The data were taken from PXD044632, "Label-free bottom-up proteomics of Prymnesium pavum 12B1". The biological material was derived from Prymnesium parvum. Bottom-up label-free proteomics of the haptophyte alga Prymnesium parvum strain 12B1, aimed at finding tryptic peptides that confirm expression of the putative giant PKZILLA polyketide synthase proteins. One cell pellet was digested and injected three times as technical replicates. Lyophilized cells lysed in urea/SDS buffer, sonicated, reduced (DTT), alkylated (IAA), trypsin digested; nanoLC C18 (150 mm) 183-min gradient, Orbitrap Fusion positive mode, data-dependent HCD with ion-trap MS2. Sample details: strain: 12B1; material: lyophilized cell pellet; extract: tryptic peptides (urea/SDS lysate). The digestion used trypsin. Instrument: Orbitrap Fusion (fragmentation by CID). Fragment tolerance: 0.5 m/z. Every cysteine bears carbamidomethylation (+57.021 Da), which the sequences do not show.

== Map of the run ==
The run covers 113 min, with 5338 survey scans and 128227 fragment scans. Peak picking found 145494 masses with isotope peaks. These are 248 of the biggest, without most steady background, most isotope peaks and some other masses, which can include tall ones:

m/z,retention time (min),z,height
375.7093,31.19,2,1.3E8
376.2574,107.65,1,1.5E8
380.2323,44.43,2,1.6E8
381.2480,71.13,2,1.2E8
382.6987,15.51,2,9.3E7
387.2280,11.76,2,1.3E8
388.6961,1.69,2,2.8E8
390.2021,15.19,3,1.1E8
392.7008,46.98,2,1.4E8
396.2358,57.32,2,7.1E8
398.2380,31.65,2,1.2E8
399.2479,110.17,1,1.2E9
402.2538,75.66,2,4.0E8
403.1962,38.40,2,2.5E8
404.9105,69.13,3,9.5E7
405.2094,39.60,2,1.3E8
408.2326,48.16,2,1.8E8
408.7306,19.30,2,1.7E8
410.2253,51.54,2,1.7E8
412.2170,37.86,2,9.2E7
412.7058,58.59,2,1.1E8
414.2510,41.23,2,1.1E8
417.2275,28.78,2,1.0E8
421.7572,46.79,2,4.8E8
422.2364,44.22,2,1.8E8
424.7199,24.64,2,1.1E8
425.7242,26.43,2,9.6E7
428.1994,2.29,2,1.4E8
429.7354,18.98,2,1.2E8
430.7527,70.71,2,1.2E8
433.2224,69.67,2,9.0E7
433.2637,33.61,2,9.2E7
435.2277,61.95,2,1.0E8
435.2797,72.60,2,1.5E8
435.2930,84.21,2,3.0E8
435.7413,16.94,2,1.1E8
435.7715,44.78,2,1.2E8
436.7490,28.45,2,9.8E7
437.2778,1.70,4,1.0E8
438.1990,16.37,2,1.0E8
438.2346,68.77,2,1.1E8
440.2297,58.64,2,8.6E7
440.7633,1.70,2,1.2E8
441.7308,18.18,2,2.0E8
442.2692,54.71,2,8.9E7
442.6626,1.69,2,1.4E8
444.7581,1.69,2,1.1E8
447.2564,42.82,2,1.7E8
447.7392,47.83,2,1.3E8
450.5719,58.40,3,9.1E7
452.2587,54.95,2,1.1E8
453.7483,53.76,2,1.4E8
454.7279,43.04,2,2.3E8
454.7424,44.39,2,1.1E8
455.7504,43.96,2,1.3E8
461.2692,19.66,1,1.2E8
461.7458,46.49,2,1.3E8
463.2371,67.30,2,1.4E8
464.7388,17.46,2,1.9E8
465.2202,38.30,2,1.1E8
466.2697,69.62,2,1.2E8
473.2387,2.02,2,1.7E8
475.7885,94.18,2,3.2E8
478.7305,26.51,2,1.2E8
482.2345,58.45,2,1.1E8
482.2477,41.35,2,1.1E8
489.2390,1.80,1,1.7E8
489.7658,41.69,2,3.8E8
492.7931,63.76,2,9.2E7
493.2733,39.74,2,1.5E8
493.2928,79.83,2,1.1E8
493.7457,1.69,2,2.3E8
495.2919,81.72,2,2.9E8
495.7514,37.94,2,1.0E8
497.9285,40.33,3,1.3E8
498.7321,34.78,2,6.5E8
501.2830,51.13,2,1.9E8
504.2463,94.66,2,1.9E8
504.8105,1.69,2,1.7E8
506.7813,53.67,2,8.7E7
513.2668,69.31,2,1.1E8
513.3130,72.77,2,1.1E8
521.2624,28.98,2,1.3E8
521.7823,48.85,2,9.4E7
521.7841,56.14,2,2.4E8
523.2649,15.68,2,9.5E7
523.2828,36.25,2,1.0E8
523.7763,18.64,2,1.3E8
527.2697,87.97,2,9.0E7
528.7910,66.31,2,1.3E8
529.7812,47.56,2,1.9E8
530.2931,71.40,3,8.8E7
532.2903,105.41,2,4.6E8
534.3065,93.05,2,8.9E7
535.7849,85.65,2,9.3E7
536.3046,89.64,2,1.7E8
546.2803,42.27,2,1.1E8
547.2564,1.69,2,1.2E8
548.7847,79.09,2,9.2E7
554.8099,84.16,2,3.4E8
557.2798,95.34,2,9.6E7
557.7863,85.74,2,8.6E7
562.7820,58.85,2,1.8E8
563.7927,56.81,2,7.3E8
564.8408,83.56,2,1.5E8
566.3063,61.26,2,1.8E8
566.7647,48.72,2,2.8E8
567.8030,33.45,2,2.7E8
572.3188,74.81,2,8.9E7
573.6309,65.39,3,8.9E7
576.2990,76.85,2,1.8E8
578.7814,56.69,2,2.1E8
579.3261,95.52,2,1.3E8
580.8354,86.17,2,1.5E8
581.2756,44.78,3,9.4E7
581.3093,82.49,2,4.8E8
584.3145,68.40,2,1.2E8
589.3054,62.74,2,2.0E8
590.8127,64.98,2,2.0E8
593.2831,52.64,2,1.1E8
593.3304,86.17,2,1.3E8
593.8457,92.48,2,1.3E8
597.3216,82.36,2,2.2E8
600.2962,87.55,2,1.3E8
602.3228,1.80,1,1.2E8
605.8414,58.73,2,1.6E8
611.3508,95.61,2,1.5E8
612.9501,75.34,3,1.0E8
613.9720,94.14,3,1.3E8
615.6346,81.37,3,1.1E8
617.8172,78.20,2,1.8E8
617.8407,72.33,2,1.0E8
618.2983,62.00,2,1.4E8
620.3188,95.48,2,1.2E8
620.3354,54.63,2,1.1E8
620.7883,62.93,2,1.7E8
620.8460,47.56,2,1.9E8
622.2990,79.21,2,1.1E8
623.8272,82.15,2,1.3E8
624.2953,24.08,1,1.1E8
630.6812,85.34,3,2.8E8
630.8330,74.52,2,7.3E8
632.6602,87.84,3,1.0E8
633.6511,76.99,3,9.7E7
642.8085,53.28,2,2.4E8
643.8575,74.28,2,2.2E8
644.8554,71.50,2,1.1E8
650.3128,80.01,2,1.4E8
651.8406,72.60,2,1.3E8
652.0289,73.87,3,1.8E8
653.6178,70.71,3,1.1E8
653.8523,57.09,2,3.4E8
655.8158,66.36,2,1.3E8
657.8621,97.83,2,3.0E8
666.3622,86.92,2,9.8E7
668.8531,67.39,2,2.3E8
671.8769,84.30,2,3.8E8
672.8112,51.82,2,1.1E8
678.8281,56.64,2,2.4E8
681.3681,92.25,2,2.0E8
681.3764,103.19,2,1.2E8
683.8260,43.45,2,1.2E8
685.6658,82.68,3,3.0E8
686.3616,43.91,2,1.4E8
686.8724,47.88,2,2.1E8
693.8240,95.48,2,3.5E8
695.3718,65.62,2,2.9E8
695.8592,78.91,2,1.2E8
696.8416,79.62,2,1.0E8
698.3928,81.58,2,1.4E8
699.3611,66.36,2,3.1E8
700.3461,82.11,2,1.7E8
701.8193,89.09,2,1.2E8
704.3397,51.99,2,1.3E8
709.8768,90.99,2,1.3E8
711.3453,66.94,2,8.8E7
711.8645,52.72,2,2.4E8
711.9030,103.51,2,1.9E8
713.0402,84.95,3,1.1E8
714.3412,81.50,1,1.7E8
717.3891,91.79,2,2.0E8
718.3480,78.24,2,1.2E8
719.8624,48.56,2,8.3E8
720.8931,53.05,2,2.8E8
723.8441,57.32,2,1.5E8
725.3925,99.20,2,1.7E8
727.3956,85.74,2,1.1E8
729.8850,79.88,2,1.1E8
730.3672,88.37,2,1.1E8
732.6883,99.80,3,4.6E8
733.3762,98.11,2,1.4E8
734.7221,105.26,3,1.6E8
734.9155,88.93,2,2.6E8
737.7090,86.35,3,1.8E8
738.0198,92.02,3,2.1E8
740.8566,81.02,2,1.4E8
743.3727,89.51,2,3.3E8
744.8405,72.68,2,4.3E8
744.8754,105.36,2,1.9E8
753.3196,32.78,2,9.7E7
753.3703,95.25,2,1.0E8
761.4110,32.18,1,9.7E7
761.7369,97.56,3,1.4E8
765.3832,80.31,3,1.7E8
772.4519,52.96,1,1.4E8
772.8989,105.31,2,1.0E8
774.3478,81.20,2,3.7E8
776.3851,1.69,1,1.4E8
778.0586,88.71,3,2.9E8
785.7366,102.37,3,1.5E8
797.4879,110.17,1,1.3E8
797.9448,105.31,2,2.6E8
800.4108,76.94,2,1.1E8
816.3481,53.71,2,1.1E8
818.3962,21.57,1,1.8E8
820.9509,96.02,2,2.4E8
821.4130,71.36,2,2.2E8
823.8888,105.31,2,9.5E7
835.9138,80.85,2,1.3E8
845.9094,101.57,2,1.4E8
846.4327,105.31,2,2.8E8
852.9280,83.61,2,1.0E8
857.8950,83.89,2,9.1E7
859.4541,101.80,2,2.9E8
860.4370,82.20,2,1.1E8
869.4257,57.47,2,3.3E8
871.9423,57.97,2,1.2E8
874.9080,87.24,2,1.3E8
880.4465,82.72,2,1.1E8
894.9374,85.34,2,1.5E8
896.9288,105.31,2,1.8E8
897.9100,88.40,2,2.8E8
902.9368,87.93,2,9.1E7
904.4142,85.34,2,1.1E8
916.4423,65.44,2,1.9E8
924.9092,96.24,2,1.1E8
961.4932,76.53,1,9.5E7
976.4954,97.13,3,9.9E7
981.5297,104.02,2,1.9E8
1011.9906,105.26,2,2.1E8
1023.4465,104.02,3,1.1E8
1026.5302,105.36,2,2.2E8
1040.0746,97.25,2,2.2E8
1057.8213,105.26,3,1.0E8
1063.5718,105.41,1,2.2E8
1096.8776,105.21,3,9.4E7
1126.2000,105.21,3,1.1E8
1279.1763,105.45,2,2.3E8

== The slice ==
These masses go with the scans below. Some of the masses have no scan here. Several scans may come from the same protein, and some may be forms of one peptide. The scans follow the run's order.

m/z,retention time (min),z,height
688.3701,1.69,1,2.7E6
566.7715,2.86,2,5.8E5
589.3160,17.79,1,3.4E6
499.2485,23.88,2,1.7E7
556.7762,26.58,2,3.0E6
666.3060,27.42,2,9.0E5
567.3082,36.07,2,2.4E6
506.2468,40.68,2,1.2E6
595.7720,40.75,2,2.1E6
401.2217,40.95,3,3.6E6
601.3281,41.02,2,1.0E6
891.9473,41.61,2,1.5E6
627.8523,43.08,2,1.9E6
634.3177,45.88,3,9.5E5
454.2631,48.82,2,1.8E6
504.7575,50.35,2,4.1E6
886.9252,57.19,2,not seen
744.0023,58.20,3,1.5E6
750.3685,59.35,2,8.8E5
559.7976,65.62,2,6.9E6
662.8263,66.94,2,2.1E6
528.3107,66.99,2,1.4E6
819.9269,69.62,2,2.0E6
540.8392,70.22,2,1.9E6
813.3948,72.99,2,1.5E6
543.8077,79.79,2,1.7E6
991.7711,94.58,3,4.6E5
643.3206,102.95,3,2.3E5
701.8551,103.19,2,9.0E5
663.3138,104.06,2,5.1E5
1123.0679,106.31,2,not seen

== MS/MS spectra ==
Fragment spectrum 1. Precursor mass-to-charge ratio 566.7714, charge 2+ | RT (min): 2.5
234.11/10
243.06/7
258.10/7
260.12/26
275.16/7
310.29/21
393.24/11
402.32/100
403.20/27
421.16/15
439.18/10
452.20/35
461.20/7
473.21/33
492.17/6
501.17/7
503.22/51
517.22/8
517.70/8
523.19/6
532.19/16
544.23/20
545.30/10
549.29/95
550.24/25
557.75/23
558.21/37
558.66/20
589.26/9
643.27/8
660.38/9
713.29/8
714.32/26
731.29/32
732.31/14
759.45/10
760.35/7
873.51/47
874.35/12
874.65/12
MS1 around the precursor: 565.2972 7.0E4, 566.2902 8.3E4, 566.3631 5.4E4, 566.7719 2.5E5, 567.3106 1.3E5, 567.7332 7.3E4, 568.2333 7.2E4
Explained peaks: 234.11 (y2+), 243.06 (b2-NH3+), 260.12 (b2+), 402.32 (y4+), 403.20 (y4+ M+1), 461.20 (b4+), 473.21 (y5+), 517.70 (y10++), 544.23 (y6+), 558.21 (parent-H2O++), 589.26 (b5+), 643.27 (b6-NH3+), 660.38 (b6+), 713.29 (b7-H2O+), 714.32 (b7-NH3+), 731.29 (b7+), 732.31 (b7+ M+1), 759.45 (y8+), 873.51 (y9+), 874.35 (y9+ M+1)
Proposed sequence: VCNSQAAPASK, 99%

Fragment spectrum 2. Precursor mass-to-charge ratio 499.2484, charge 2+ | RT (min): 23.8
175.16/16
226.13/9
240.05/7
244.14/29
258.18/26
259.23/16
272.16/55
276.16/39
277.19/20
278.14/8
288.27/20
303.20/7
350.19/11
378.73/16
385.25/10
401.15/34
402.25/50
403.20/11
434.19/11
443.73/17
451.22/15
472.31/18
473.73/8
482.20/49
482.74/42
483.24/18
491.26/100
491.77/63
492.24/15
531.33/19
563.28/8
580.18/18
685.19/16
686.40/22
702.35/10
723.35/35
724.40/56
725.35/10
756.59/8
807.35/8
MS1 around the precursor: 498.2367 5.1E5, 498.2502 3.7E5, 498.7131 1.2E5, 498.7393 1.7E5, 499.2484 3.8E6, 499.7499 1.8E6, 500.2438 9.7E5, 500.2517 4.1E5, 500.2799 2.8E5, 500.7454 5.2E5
Explained peaks: no assignments
Proposed sequence: unidentified

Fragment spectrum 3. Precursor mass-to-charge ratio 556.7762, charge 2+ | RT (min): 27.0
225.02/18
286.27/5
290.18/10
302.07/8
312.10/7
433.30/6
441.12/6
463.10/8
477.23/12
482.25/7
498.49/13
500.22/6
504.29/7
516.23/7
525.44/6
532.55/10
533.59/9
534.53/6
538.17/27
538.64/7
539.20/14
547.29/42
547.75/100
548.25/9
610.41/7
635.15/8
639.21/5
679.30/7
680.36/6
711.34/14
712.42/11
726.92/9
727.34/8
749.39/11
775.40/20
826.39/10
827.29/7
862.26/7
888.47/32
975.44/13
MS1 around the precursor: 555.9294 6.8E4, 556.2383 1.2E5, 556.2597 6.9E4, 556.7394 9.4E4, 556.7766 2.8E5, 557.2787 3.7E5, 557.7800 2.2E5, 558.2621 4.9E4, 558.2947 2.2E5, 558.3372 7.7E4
Explained peaks: 225.02 (b2+), 538.17 (b5+), 547.75 (parent-H2O++), 639.21 (b6+), 775.40 (y7+), 888.47 (y8+), 975.44 (y9+)
Proposed sequence: HSLEATPAMR, 99%

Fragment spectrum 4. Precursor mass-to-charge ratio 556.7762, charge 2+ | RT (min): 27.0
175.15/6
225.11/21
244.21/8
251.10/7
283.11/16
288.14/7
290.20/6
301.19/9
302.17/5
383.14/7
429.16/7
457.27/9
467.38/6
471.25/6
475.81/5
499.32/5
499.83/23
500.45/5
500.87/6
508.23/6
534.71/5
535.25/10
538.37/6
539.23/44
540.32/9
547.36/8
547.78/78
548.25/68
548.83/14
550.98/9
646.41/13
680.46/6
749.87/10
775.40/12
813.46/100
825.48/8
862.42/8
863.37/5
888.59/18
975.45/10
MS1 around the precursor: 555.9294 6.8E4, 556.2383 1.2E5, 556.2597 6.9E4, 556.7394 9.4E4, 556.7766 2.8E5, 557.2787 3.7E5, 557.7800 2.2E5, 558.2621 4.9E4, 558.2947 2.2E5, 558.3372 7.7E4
Same precursor as scan 3 and at about the same time. Shared peaks include scan 3's b2+, b5+, y7+, y8+ and y9+.
Explained peaks: 175.15 (y1+), 225.11 (b2+), 457.27 (y4-NH3+), 467.38 (b4+), 538.37 (b5+), 547.78 (parent-H2O++), 646.41 (y6+), 775.40 (y7+), 888.59 (y8+), 975.45 (y9+)
Proposed sequence: HSLEATPAMR, 99%

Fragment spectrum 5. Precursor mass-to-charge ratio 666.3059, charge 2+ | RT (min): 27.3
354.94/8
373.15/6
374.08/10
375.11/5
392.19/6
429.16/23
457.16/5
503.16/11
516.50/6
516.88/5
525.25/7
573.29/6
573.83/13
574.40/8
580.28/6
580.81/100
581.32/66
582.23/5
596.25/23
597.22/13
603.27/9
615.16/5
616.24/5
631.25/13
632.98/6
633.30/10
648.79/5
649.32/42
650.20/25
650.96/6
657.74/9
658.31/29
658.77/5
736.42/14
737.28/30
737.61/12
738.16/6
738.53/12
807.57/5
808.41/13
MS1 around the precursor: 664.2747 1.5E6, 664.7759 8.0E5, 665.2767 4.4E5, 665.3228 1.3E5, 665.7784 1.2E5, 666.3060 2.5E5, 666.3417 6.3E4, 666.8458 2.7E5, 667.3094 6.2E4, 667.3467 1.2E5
Explained peaks: no assignments
Proposed sequence: none found

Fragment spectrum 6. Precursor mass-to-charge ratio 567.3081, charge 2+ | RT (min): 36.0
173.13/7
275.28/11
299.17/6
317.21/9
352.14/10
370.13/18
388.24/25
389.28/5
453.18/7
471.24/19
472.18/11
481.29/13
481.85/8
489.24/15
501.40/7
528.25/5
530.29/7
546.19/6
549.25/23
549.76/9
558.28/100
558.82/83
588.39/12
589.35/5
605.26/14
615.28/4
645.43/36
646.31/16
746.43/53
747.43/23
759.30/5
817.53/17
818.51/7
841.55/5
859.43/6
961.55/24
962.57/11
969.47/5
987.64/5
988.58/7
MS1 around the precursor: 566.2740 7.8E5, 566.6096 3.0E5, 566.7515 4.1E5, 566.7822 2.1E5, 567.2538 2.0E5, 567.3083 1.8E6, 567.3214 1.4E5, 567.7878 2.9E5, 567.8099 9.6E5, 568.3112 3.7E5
Explained peaks: 173.13 (b2+), 275.28 (y2+), 299.17 (b4-H2O+), 317.21 (b4+), 370.13 (b5-H2O+), 388.24 (b5+ or y3+), 471.24 (b6-H2O+), 481.29 (y10++), 489.24 (b6+), 501.40 (y4+), 528.25 (b7-H2O+), 546.19 (b7+), 558.28 (parent-H2O++), 588.39 (y5+), 589.35 (y5+ M+1), 615.28 (b8-H2O+), 645.43 (y6+), 646.31 (y6+ M+1), 746.43 (y7+), 747.43 (y7+ M+1), 817.53 (y8+), 818.51 (y8+ M+1), 841.55 (b10-H2O+), 859.43 (b10+), 961.55 (y10+), 962.57 (y10+ M+1), 969.47 (b11-H2O+), 987.64 (b11+)
Proposed sequence: ATGSATGSLLQK, 99%

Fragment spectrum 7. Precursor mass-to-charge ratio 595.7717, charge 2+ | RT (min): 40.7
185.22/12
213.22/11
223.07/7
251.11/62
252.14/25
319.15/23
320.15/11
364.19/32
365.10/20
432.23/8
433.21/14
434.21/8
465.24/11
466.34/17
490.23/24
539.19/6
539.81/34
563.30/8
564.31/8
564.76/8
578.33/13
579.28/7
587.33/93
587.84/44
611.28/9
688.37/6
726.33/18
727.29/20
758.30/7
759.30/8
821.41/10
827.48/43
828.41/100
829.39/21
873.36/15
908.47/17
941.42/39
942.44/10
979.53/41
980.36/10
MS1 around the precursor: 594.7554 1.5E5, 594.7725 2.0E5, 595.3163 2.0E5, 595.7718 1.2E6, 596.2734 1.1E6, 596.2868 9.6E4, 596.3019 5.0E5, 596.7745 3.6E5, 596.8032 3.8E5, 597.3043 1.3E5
Explained peaks: 223.07 (a2+), 251.11 (b2+), 319.15 (y3+), 364.19 (b3+), 434.21 (y4+), 465.24 (b4+), 539.19 (y9++), 563.30 (y5+), 726.33 (y6+), 827.48 (y7+), 941.42 (b8-H2O+), 942.44 (b8-H2O+ M+1)
Proposed sequence: (+42.01)-AHITYEDSGR, 99%

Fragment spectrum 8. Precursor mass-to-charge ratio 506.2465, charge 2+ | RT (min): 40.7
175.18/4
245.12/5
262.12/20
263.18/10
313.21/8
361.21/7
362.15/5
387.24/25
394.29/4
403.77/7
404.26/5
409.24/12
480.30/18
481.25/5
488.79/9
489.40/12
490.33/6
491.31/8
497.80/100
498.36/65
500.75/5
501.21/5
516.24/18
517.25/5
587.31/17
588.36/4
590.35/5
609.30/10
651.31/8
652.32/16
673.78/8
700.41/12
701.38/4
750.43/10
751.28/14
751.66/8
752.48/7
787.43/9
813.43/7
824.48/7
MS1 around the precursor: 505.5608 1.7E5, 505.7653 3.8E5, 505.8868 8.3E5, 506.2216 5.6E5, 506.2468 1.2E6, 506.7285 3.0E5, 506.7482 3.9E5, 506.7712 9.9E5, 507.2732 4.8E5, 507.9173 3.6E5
Explained peaks: 245.12 (b2-NH3+), 262.12 (b2+), 361.21 (b3+), 387.24 (y4-NH3+), 404.26 (y4+), 491.31 (y5+), 590.35 (b5-H2O+), 651.31 (y6+), 750.43 (y7+)
Proposed sequence: FNVCSGTVK, 98%

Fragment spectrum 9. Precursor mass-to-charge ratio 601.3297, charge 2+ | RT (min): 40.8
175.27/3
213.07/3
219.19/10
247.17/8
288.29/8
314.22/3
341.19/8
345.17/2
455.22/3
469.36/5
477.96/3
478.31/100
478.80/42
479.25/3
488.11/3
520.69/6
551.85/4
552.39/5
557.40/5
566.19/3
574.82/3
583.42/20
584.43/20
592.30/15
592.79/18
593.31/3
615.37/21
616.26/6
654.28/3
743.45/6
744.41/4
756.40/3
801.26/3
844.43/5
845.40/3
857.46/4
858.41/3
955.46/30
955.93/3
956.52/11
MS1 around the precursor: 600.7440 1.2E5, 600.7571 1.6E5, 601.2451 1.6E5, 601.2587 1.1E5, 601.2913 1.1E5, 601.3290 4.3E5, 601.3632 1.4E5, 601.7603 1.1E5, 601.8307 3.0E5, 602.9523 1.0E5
Explained peaks: 175.27 (y1+), 345.17 (b4+), 557.40 (b6+), 592.30 (parent-H2O++), 654.28 (b7+), 801.26 (b8+)
Proposed sequence: DGDGLVPFLLR, 90%

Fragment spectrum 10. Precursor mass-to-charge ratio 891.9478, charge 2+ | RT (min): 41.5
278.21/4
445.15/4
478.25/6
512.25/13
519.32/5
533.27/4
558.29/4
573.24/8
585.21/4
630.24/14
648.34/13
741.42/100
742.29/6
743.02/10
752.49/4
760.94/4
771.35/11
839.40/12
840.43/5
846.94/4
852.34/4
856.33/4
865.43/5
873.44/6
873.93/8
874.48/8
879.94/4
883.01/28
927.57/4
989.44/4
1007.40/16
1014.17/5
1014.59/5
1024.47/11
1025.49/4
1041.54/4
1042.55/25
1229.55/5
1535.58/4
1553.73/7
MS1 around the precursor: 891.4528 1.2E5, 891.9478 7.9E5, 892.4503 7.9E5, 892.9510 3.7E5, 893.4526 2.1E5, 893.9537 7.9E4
Explained peaks: 445.15 (y4+), 573.24 (y6+), 741.42 (y8+), 742.29 (y8+ M+1), 743.02 (y16++), 752.49 (b8-NH3+), 771.35 (y17++), 839.40 (b9-NH3+), 856.33 (b9+), 883.01 (parent-H2O++), 927.57 (y10+), 1024.47 (b11-H2O+), 1042.55 (b11+), 1229.55 (y13+), 1535.58 (b17-H2O+), 1553.73 (b17+)
Proposed sequence: QLGPGTSQSSVPAGASKPN, 99%

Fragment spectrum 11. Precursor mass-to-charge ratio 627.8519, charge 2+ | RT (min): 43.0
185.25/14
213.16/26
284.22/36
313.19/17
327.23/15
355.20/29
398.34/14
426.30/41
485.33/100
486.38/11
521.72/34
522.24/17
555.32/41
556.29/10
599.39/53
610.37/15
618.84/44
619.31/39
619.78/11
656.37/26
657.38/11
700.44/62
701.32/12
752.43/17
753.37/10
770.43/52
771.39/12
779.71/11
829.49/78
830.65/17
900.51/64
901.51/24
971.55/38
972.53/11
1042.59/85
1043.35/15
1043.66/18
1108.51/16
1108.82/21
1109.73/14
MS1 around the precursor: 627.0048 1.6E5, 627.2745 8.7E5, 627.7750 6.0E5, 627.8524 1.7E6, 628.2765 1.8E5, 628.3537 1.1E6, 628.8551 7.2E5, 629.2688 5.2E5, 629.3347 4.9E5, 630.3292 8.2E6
Explained peaks: 185.25 (a2+), 213.16 (b2+), 284.22 (b3+), 327.23 (a4+), 355.20 (b4+), 398.34 (a5+), 426.30 (b5+), 485.33 (y4+), 486.38 (y4+ M+1), 521.72 (y10++), 555.32 (b6+), 556.29 (b6+ M+1), 599.39 (y5+), 618.84 (parent-H2O++), 656.37 (b7+), 657.38 (b7+ M+1), 700.44 (y6+), 701.32 (y6+ M+1), 752.43 (b8-H2O+), 770.43 (b8+), 771.39 (b8+ M+1), 829.49 (y7+), 830.65 (y7+ M+1), 900.51 (y8+), 901.51 (y8+ M+1), 971.55 (y9+), 972.53 (y9+ M+1), 1042.59 (y10+), 1108.51 (b11+)
Proposed sequence: VIAAAETNPQLK, 99%

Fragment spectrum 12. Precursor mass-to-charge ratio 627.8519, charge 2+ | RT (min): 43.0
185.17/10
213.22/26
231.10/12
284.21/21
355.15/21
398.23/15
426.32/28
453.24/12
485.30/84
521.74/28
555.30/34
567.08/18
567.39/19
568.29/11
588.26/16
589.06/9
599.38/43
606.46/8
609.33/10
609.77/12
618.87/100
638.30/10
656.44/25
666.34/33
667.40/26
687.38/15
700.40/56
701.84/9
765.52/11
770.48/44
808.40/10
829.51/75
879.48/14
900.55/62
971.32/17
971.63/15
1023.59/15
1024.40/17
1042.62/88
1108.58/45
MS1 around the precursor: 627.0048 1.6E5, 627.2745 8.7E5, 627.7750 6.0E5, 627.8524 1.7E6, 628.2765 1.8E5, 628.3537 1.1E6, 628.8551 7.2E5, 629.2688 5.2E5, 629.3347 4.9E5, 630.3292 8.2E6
Same precursor as scan 11 and at about the same time. The peaks in common include that scan's y4+, y5+, y6+, y7+, y8+, y9+, y10+ and y10++.
Explained peaks: 185.17 (a2+), 213.22 (b2+), 284.21 (b3+), 355.15 (b4+), 398.23 (a5+), 426.32 (b5+), 485.30 (y4+), 521.74 (y10++), 555.30 (b6+), 599.38 (y5+), 618.87 (parent-H2O++), 638.30 (b7-H2O+), 656.44 (b7+), 700.40 (y6+), 770.48 (b8+), 829.51 (y7+), 900.55 (y8+), 971.63 (y9+), 1042.62 (y10+), 1108.58 (b11+)
Proposed sequence: VIAAAETNPQLK, 99%

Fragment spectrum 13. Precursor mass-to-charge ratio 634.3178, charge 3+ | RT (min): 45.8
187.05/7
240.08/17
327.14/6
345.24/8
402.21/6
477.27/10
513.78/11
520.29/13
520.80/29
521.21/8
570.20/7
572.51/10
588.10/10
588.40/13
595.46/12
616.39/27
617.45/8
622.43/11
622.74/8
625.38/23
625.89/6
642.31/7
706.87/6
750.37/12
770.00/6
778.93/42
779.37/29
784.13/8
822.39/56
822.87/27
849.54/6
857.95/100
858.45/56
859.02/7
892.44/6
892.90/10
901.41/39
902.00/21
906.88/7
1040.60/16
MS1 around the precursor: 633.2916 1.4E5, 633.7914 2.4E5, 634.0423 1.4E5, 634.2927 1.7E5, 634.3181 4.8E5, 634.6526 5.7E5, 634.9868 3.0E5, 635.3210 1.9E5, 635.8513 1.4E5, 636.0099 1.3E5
Explained peaks: 187.05 (b2+), 240.08 (b3-H2O+), 327.14 (b4-H2O+), 345.24 (b4+), 402.21 (b5+), 572.51 (y17+++), 706.87 (y13++), 750.37 (y14++), 770.00 (y15-H2O++), 778.93 (y15++), 822.39 (y16++), 857.95 (y17++), 892.44 (y18-H2O++), 901.41 (b10+ or y18++)
Proposed sequence: VSASGSEPADLASEPEVKK, 90%

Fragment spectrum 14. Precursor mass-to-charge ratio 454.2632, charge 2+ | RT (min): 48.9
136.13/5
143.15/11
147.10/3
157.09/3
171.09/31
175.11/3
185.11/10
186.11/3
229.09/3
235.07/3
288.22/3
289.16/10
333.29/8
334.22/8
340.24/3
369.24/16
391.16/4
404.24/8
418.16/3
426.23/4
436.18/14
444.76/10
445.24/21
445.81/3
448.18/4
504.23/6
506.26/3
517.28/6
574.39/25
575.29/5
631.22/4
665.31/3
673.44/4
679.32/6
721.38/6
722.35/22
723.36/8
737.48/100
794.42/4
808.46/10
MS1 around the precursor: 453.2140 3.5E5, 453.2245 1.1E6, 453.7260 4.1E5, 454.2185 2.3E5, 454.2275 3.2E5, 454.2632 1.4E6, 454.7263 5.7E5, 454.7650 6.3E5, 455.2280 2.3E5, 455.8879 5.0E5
Explained peaks: 136.13 (imm. Y), 143.15 (a2+), 147.10 (y1+), 171.09 (b2+), 229.09 (y2-NH3+), 333.29 (y3+), 334.22 (b3+), 369.24 (y7++), 391.16 (b4+), 404.24 (y4+), 445.24 (parent-H2O++), 504.23 (b5+), 517.28 (y5+), 574.39 (y6+), 575.29 (b6+), 737.48 (y7+), 808.46 (y8+)
Proposed sequence: VAYGIASVK, 99%

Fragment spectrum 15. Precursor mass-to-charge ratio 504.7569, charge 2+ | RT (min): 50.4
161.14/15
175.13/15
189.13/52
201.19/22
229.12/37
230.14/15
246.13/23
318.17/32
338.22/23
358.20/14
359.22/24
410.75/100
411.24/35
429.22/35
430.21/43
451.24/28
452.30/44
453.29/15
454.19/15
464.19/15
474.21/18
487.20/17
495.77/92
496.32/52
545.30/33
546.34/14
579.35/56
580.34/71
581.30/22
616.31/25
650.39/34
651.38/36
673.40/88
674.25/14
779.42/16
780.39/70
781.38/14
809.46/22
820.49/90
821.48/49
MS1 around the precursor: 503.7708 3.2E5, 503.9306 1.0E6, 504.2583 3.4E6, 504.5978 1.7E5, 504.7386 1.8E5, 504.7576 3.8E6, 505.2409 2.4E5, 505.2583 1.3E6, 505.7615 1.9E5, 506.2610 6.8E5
Explained peaks: 161.14 (a2+), 175.13 (y1+), 189.13 (b2+), 246.13 (y2+), 318.17 (b3-H2O+), 359.22 (y3+), 410.75 (y8++), 430.21 (y4+), 454.19 (y9++), 464.19 (b5+), 495.77 (parent-H2O++), 545.30 (y5+), 546.34 (y5+ M+1), 579.35 (b6+), 616.31 (y6+), 650.39 (b7+), 673.40 (y7+), 674.25 (y7+ M+1), 820.49 (y8+), 821.48 (y8+ M+1)
Proposed sequence: TSFGADAIAR, 99%

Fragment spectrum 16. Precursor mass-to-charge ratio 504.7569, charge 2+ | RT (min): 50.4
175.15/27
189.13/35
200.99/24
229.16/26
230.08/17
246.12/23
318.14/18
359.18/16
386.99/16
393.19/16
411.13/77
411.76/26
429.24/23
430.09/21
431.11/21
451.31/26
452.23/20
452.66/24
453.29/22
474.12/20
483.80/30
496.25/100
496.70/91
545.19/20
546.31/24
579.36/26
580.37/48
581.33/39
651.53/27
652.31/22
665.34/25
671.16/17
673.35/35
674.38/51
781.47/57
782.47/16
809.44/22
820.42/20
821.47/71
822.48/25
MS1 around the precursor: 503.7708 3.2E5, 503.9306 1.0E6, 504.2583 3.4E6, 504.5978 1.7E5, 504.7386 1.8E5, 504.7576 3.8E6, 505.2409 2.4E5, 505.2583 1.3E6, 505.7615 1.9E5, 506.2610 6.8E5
The same precursor as scan 15 and at about the same time. Shared peaks include that scan's b6+, y1+, y2+, y3+, y5+, y7+, y8+ and y8++.
Explained peaks: 175.15 (y1+), 189.13 (b2+), 229.16 (y2-NH3+), 246.12 (y2+), 318.14 (b3-H2O+), 359.18 (y3+), 393.19 (b4+), 411.13 (y8++), 496.25 (parent-H2O++), 545.19 (y5+), 579.36 (b6+), 673.35 (y7+), 820.42 (y8+)
Proposed sequence: TSFGADAIAR, 99%

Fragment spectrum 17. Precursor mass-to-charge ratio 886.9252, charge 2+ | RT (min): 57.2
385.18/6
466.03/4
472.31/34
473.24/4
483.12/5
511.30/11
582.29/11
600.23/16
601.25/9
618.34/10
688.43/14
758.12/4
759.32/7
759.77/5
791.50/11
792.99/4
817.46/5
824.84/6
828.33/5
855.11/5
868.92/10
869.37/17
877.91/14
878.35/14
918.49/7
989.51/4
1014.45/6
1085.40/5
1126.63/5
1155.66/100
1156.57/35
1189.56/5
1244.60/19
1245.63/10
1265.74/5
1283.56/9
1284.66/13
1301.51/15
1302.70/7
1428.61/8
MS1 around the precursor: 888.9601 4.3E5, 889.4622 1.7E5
Explained peaks: 385.18 (b5-NH3+), 472.31 (y4+), 473.24 (y4+ M+1), 600.23 (b7-H2O+), 618.34 (b7+), 688.43 (y6+), 759.32 (y7+), 877.91 (parent-H2O++), 1014.45 (b11+), 1085.40 (b12+), 1155.66 (y11+), 1156.57 (y11+ M+1), 1283.56 (b14-H2O+), 1284.66 (y12+), 1301.51 (b14+), 1302.70 (b14+ M+1), 1428.61 (y14+)
Proposed sequence: VSASGSEPADLASEPEVK, 90%

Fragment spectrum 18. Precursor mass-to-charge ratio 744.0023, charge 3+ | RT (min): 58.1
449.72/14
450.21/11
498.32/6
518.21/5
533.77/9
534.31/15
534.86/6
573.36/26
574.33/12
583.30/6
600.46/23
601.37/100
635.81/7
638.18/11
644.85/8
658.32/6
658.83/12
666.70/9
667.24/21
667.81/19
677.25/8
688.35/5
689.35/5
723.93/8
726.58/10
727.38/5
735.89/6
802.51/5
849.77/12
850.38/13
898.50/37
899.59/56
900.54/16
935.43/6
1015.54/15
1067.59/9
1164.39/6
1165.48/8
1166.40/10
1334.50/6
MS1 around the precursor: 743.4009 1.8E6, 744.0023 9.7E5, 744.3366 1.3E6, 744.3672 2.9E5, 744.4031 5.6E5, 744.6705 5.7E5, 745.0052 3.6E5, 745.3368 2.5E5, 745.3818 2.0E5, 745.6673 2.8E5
Explained peaks: 449.72 (y8++), 533.77 (y10++), 573.36 (y5+), 574.33 (y5+ M+1), 667.24 (b12++), 688.35 (y6+), 849.77 (y15++), 898.50 (y8+), 1164.39 (b10+)
Proposed sequence: TTCAVSCHSCPAPLDPSLTR, 90%

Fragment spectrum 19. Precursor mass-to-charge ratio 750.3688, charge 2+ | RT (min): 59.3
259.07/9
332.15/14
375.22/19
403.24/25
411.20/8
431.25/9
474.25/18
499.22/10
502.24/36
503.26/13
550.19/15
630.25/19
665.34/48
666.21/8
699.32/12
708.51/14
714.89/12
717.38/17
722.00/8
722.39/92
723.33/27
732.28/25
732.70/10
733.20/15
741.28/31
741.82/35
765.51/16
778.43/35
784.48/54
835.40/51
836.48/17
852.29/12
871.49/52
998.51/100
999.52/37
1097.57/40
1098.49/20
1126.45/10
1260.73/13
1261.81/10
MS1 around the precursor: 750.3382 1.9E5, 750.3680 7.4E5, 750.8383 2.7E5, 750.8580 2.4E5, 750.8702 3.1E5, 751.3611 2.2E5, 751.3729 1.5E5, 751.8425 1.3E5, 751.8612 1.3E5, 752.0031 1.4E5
Explained peaks: 375.22 (a4+), 403.24 (b4+), 474.25 (a5+), 502.24 (b5+), 503.26 (b5+ M+1), 550.19 (y5+), 665.34 (y6+ or b6+), 714.89 (y13++), 722.39 (y7+), 723.33 (y7+ M+1), 741.82 (parent-H2O++), 778.43 (b7+), 835.40 (y8+), 836.48 (y8+ M+1), 998.51 (y9+), 999.52 (y9+ M+1), 1097.57 (y10+), 1098.49 (y10+ M+1), 1260.73 (y11+), 1261.81 (y11+ M+1)
Proposed sequence: APAYVYIGDQSSTK, 99%

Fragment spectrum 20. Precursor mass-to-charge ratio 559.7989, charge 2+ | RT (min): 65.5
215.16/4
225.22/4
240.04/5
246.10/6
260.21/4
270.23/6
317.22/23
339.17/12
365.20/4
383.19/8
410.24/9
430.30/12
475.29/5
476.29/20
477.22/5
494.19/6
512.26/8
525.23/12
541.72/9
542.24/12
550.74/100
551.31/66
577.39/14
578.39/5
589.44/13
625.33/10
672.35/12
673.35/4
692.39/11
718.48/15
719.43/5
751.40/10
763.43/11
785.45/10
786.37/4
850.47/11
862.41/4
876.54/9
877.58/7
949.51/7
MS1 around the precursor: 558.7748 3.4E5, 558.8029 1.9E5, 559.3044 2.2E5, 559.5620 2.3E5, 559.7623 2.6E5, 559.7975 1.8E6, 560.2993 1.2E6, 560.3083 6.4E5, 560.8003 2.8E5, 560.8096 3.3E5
Explained peaks: 240.04 (b2-NH3+), 246.10 (y2+), 317.22 (y3+), 339.17 (b3-NH3+), 410.24 (b4-NH3+), 430.30 (y4+), 525.23 (b5-NH3+), 542.24 (b5+), 550.74 (parent-H2O++), 577.39 (y5+), 578.39 (y5+ M+1), 672.35 (b6-NH3+), 673.35 (b6-NH3+ M+1), 692.39 (y6+), 763.43 (y7+), 785.45 (b7-NH3+), 786.37 (b7-NH3+ M+1), 862.41 (y8+)
Proposed sequence: QQVADFIAAR, 99%

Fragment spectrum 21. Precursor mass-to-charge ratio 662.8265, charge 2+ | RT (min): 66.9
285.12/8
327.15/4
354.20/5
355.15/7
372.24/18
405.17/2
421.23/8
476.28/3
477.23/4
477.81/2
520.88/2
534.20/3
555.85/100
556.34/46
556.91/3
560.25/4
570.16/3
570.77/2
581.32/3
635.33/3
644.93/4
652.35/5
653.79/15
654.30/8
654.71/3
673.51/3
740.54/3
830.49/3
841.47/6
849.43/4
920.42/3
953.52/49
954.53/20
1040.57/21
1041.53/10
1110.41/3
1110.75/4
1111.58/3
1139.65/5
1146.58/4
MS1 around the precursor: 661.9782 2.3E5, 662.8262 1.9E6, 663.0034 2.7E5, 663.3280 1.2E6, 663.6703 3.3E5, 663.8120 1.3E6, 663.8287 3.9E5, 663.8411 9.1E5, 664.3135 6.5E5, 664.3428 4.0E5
Explained peaks: 285.12 (b3+), 354.20 (b4-H2O+), 355.15 (b4-NH3+), 372.24 (b4+), 405.17 (y3-H2O+), 520.88 (y10++), 581.32 (y5+), 635.33 (y6-NH3+), 652.35 (y6+), 653.79 (parent-H2O++), 673.51 (b7+), 953.52 (y9+), 954.53 (y9+ M+1), 1040.57 (y10+), 1041.53 (y10+ M+1), 1139.65 (y11+)
Proposed sequence: ANVSPGFAGTEFK, 90%

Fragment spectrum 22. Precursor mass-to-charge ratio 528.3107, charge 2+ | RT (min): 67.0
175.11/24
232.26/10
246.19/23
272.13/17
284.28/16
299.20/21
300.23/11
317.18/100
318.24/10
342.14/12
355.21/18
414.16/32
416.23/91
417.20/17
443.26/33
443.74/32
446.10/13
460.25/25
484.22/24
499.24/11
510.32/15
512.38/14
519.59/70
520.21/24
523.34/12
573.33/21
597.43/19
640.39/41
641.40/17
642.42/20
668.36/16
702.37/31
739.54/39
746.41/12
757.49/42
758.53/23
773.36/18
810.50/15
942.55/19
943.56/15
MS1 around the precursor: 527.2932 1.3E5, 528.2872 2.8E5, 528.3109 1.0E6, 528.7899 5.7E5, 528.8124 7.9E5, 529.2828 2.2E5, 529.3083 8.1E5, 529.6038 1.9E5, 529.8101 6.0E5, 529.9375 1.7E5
Explained peaks: 175.11 (y1+), 246.19 (y2+), 299.20 (b3+), 317.18 (y3+), 414.16 (b4+), 416.23 (y4+), 417.20 (y4+ M+1), 443.26 (y8++), 510.32 (b5-NH3+), 519.59 (parent-H2O++), 640.39 (b6+), 641.40 (b6+ M+1), 642.42 (y6+), 739.54 (b7+), 757.49 (y7+), 758.53 (y7+ M+1), 810.50 (b8+), 942.55 (y9+), 943.56 (y9+ M+1)
Proposed sequence: IGQDLLVAAR, 99%

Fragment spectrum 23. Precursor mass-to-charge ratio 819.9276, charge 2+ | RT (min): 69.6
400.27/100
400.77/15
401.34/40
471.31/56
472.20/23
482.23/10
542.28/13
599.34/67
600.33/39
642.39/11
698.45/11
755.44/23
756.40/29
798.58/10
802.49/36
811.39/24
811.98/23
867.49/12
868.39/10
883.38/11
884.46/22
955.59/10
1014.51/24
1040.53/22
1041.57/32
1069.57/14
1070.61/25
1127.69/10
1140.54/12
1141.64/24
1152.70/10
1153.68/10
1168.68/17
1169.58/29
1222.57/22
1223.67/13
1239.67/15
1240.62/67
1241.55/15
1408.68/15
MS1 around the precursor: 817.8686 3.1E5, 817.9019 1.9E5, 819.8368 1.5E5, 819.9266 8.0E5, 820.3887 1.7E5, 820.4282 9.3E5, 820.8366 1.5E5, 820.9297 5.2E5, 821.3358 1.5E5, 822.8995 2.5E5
Explained peaks: 400.27 (y4+), 471.31 (y5+), 472.20 (y5+ M+1), 482.23 (b5-NH3+), 542.28 (y6+), 599.34 (y7+), 698.45 (y8+), 755.44 (y9+), 756.40 (b8+), 867.49 (b9-NH3+), 883.38 (y10+), 884.46 (b9+), 1040.53 (b11+), 1069.57 (y12+), 1140.54 (y13+), 1168.68 (b13+), 1222.57 (b14-NH3+), 1223.67 (b14-NH3+ M+1), 1239.67 (b14+)
Proposed sequence: SLANLADAQGVGAAPAGR, 99%

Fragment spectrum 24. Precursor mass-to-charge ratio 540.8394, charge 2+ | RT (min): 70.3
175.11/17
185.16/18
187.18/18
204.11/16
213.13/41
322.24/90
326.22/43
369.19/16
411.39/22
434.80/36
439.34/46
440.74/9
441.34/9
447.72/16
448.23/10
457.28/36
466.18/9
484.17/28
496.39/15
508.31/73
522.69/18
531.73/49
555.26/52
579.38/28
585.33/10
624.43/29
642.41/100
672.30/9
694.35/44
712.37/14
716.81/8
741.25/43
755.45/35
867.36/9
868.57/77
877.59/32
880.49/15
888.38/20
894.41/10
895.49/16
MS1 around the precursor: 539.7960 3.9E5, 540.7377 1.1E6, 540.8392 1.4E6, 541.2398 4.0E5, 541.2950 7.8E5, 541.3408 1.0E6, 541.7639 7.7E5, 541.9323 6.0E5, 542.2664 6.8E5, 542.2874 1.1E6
Explained peaks: 185.16 (a2+), 187.18 (y2-NH3+), 204.11 (y2+), 213.13 (b2+), 326.22 (b3+), 411.39 (a4+), 434.80 (y9++), 439.34 (b4+), 457.28 (y5+), 496.39 (b5+), 531.73 (parent-H2O++), 585.33 (y6+), 624.43 (b6+), 642.41 (y7+), 755.45 (y8+), 868.57 (y9+), 877.59 (b9+)
Proposed sequence: LVLLGQPGVGK, 99%

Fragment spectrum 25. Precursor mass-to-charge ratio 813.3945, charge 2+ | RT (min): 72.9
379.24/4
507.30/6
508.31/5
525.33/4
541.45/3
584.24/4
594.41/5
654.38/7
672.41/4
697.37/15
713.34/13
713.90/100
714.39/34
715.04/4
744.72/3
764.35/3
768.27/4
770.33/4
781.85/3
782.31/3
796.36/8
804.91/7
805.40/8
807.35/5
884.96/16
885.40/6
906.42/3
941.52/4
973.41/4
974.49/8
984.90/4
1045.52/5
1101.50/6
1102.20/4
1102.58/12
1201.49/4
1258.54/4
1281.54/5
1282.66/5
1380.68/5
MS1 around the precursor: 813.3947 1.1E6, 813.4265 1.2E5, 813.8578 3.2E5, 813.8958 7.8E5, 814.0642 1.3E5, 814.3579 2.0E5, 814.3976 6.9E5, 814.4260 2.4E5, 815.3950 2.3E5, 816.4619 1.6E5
Explained peaks: 379.24 (y3+), 525.33 (b6+), 594.41 (y5+), 713.34 (y14++), 885.40 (b10-H2O+), 973.41 (y8+), 1102.58 (b12-NH3+)
Proposed sequence: SIPAGVGAYSESQGFR, 90%

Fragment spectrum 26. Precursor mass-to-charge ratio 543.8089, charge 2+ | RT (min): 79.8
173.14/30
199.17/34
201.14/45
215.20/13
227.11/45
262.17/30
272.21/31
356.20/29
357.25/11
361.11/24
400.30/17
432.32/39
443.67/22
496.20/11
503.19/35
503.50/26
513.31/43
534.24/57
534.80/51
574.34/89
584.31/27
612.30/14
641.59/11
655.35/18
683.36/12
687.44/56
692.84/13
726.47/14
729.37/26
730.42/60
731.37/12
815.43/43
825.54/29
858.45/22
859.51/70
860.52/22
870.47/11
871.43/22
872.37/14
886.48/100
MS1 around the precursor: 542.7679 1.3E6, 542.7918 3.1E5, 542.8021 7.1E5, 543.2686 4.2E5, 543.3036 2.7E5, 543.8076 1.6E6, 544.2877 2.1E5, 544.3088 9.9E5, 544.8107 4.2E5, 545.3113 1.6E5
Explained peaks: 173.14 (a2+), 201.14 (b2+), 262.17 (y2+), 272.21 (b3+), 361.11 (y3+), 400.30 (b4+), 432.32 (y4+), 443.67 (y9++), 496.20 (b5-NH3+), 503.19 (y5+), 513.31 (b5+), 534.80 (parent-H2O++), 574.34 (y6+), 584.31 (b6+), 655.35 (b7+), 687.44 (y7+), 726.47 (b8+), 815.43 (y8+), 825.54 (b9+), 886.48 (y9+)
Proposed sequence: SLAQLAAAVDK, 99%

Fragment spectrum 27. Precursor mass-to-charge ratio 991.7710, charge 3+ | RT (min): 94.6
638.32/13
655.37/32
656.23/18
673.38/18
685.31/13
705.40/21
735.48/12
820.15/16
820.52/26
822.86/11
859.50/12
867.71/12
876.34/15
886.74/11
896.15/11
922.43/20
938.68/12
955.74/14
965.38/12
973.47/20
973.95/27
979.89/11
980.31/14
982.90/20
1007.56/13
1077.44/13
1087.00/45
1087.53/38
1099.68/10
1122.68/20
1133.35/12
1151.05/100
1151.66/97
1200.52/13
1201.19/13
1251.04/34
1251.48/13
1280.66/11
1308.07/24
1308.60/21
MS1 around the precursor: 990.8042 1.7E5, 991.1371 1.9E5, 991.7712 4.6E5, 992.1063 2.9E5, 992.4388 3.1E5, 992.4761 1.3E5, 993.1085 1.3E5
Explained peaks: 655.37 (b7-H2O+), 656.23 (b7-H2O+ M+1), 673.38 (b7+), 705.40 (y6+), 820.52 (y7+), 876.34 (b18++), 886.74 (y15++), 973.47 (b11+), 1077.44 (b21++), 1087.00 (y19++), 1122.68 (y20++), 1151.05 (y21++), 1200.52 (y22++), 1251.04 (y23++), 1308.07 (y24++)
Proposed sequence: GSDVNTVGAGDQTPLHMACELDAVECAR, 90%

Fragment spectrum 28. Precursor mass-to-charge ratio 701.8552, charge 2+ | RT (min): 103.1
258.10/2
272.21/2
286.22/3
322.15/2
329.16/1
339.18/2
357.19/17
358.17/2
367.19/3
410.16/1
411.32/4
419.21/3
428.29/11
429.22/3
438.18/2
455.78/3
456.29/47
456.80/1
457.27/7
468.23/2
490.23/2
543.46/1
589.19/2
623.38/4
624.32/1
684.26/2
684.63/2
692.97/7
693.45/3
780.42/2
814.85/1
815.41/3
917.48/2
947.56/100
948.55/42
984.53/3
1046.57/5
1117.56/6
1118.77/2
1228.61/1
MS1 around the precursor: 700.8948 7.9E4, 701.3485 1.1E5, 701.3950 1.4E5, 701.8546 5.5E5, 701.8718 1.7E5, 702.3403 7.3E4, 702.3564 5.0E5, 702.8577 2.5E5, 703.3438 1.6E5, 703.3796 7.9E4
Explained peaks: 286.22 (b3+), 339.18 (b4-H2O+), 357.19 (b4+), 358.17 (b4+ M+1), 428.29 (a5+), 438.18 (b5-H2O+), 456.29 (b5+), 623.38 (y4+), 624.32 (y4+ M+1), 692.97 (parent-H2O++), 780.42 (b8+), 947.56 (y7+), 948.55 (y7+ M+1), 1046.57 (y8+), 1117.56 (y9+)
Proposed sequence: GVEAVPNIDFWR, 90%

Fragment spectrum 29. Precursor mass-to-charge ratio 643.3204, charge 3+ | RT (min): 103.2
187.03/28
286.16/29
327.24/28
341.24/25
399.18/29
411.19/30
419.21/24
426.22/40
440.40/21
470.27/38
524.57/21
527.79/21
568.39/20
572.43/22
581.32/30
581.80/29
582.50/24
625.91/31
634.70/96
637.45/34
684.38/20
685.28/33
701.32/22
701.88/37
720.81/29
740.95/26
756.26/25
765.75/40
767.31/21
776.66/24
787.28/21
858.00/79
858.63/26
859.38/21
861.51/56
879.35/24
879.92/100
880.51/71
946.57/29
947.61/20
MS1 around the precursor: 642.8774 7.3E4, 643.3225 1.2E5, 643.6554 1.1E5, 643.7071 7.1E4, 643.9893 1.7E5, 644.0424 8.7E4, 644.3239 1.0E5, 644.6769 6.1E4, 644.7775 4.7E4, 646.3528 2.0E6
Explained peaks: 286.16 (b3+), 327.24 (y5++), 399.18 (b4+), 572.43 (b11-H2O++), 581.32 (b11++), 637.45 (parent-H2O+++), 701.32 (y12++), 765.75 (y13++), 767.31 (y6+), 879.92 (y15++), 880.51 (y7+)
Proposed sequence: GIDIQGVEHVINYDMPK, 90%

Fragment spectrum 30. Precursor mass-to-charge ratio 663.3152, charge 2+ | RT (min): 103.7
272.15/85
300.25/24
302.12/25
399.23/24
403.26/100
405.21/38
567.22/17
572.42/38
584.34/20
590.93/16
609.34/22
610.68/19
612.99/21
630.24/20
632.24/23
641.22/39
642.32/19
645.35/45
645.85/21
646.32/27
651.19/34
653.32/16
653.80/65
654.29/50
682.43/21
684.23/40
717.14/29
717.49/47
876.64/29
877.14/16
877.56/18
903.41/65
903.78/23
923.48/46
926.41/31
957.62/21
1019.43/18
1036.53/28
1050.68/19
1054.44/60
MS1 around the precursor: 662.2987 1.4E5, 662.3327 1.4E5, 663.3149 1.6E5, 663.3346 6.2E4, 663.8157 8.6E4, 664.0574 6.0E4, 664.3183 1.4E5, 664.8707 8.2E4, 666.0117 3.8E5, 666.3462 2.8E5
Explained peaks: 272.15 (y2+), 403.26 (y3+), 405.21 (b4-H2O+), 609.34 (b5+), 630.24 (y5+), 654.29 (parent-H2O++), 717.49 (y6+), 903.41 (y7+), 923.48 (b8+), 1036.53 (b9-H2O+), 1050.68 (y8+), 1054.44 (b9+)
Proposed sequence: SSTFWSNLMPR, 98%

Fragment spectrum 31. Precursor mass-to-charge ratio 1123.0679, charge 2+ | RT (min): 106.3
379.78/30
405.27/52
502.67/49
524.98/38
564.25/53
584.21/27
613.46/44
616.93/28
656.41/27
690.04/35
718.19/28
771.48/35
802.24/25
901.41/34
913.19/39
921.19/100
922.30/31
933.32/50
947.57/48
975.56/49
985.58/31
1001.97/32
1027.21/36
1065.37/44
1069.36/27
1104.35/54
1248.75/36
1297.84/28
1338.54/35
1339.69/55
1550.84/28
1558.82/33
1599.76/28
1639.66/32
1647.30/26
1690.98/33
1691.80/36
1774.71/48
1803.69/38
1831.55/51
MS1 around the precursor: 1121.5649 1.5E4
Explained peaks: no assignments
Proposed sequence: no peptide assigned

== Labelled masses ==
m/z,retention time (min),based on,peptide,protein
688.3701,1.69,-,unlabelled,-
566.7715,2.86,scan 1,VCNSQAAPASK,Autophagy-related protein 27 (A0AB34JN66)
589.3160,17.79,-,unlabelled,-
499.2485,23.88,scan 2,unlabelled,-
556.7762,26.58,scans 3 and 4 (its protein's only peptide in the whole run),HSLEATPAMR,Nucleotide-diphospho-sugar transferase domain-containing protein (A0AB34JFB2) (rests on one peptide)
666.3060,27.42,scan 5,unlabelled,-
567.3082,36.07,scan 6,ATGSATGSLLQK,NAD(P)-binding domain-containing protein (A0AB34IE82)
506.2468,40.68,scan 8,FNVCSGTVK,Autophagy-related protein 27 (A0AB34JN66)
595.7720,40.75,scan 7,(+42.01)-AHITYEDSGR,alpha-galactosidase (A0AB34IWG7)
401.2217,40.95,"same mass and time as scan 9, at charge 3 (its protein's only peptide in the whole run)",DGDGLVPFLLR,Mannitol dehydrogenase N-terminal domain-containing protein (A0AB34ISW3) (rests on one peptide)
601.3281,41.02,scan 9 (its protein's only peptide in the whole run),DGDGLVPFLLR,Mannitol dehydrogenase N-terminal domain-containing protein (A0AB34ISW3) (rests on one peptide)
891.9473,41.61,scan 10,QLGPGTSQSSVPAGASKPN,NAD(P)-binding domain-containing protein (A0AB34IE82)
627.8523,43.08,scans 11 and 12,VIAAAETNPQLK,MHD domain-containing protein (A0AB34IBF9)
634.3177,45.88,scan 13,VSASGSEPADLASEPEVKK,Ankyrin repeat protein (A0AB34IVI6)
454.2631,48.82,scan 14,VAYGIASVK,Autophagy-related protein 27 (A0AB34JN66)
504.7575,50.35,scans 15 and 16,TSFGADAIAR,Aminotransferase class I/classII large domain-containing protein (A0AB34IPU6)
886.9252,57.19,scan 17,VSASGSEPADLASEPEVK,Ankyrin repeat protein (A0AB34IVI6)
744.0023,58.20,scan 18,TTCAVSCHSCPAPLDPSLTR,Peptidylprolyl isomerase (A0AB34II69)
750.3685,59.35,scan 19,APAYVYIGDQSSTK,RNA helicase (A0AB34JN94)
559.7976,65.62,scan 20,QQVADFIAAR,Aminotransferase class I/classII large domain-containing protein (A0AB34IPU6)
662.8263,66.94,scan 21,ANVSPGFAGTEFK,MHD domain-containing protein (A0AB34IBF9)
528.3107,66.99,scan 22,IGQDLLVAAR,Peptidase M48 domain-containing protein (A0AB34IP96)
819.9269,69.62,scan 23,SLANLADAQGVGAAPAGR,Eukaryotic translation initiation factor 2A (A0AB34JLY2)
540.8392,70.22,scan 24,LVLLGQPGVGK,Uncharacterized protein (A0AB34J5U9)
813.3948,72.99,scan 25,SIPAGVGAYSESQGFR,Aminotransferase class I/classII large domain-containing protein (A0AB34IPU6)
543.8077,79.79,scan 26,SLAQLAAAVDK,Eukaryotic translation initiation factor 2A (A0AB34JLY2)
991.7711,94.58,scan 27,GSDVNTVGAGDQTPLHMACELDAVECAR,Ankyrin repeat protein (A0AB34IVI6)
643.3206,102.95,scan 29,GIDIQGVEHVINYDMPK,RNA helicase (A0AB34JN94)
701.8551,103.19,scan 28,GVEAVPNIDFWR,Autophagy-related protein 27 (A0AB34JN66)
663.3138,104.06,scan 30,SSTFWSNLMPR,alpha-galactosidase (A0AB34IWG7)
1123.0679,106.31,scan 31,unlabelled,-

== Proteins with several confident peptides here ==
- Scans 1, 8, 14 and 28: 4 peptides of Autophagy-related protein 27 (AB1Y20_017971, A0AB34JN66). These scans cover residues 81-100, 228-239 and 258-266 of its 275 residues.
- Scans 6 and 10: 2 peptides of NAD(P)-binding domain-containing protein (AB1Y20_013877, A0AB34IE82). These scans cover residues 98-109 and 591-609 of its 609 residues.
- Scans 7 and 30: 2 peptides of alpha-galactosidase (AB1Y20_004529, A0AB34IWG7). These scans cover residues 2-11 and 896-906 of its 989 residues.
- Scans 11, 12 and 21: 2 peptides of MHD domain-containing protein (AB1Y20_016692, A0AB34IBF9). These scans cover residues 919-931 and 1005-1016 of its 1136 residues.
- Scans 13, 17 and 27: 3 peptides of Ankyrin repeat protein (AB1Y20_008051, A0AB34IVI6). These scans cover residues 25-52 and 337-355 of its 470 residues.
- Scans 15, 16, 20 and 25: 3 peptides of Aminotransferase class I/classII large domain-containing protein (AB1Y20_011913, A0AB34IPU6). These scans cover residues 98-107, 114-129 and 133-142 of its 490 residues.
- Scans 19 and 29: 2 peptides of RNA helicase (AB1Y20_018395, A0AB34JN94). These scans cover residues 634-647 and 738-754 of its 834 residues.
- Scans 23 and 26: 2 peptides of Eukaryotic translation initiation factor 2A (AB1Y20_017683, A0AB34JLY2). These scans cover residues 457-485 of its 613 residues.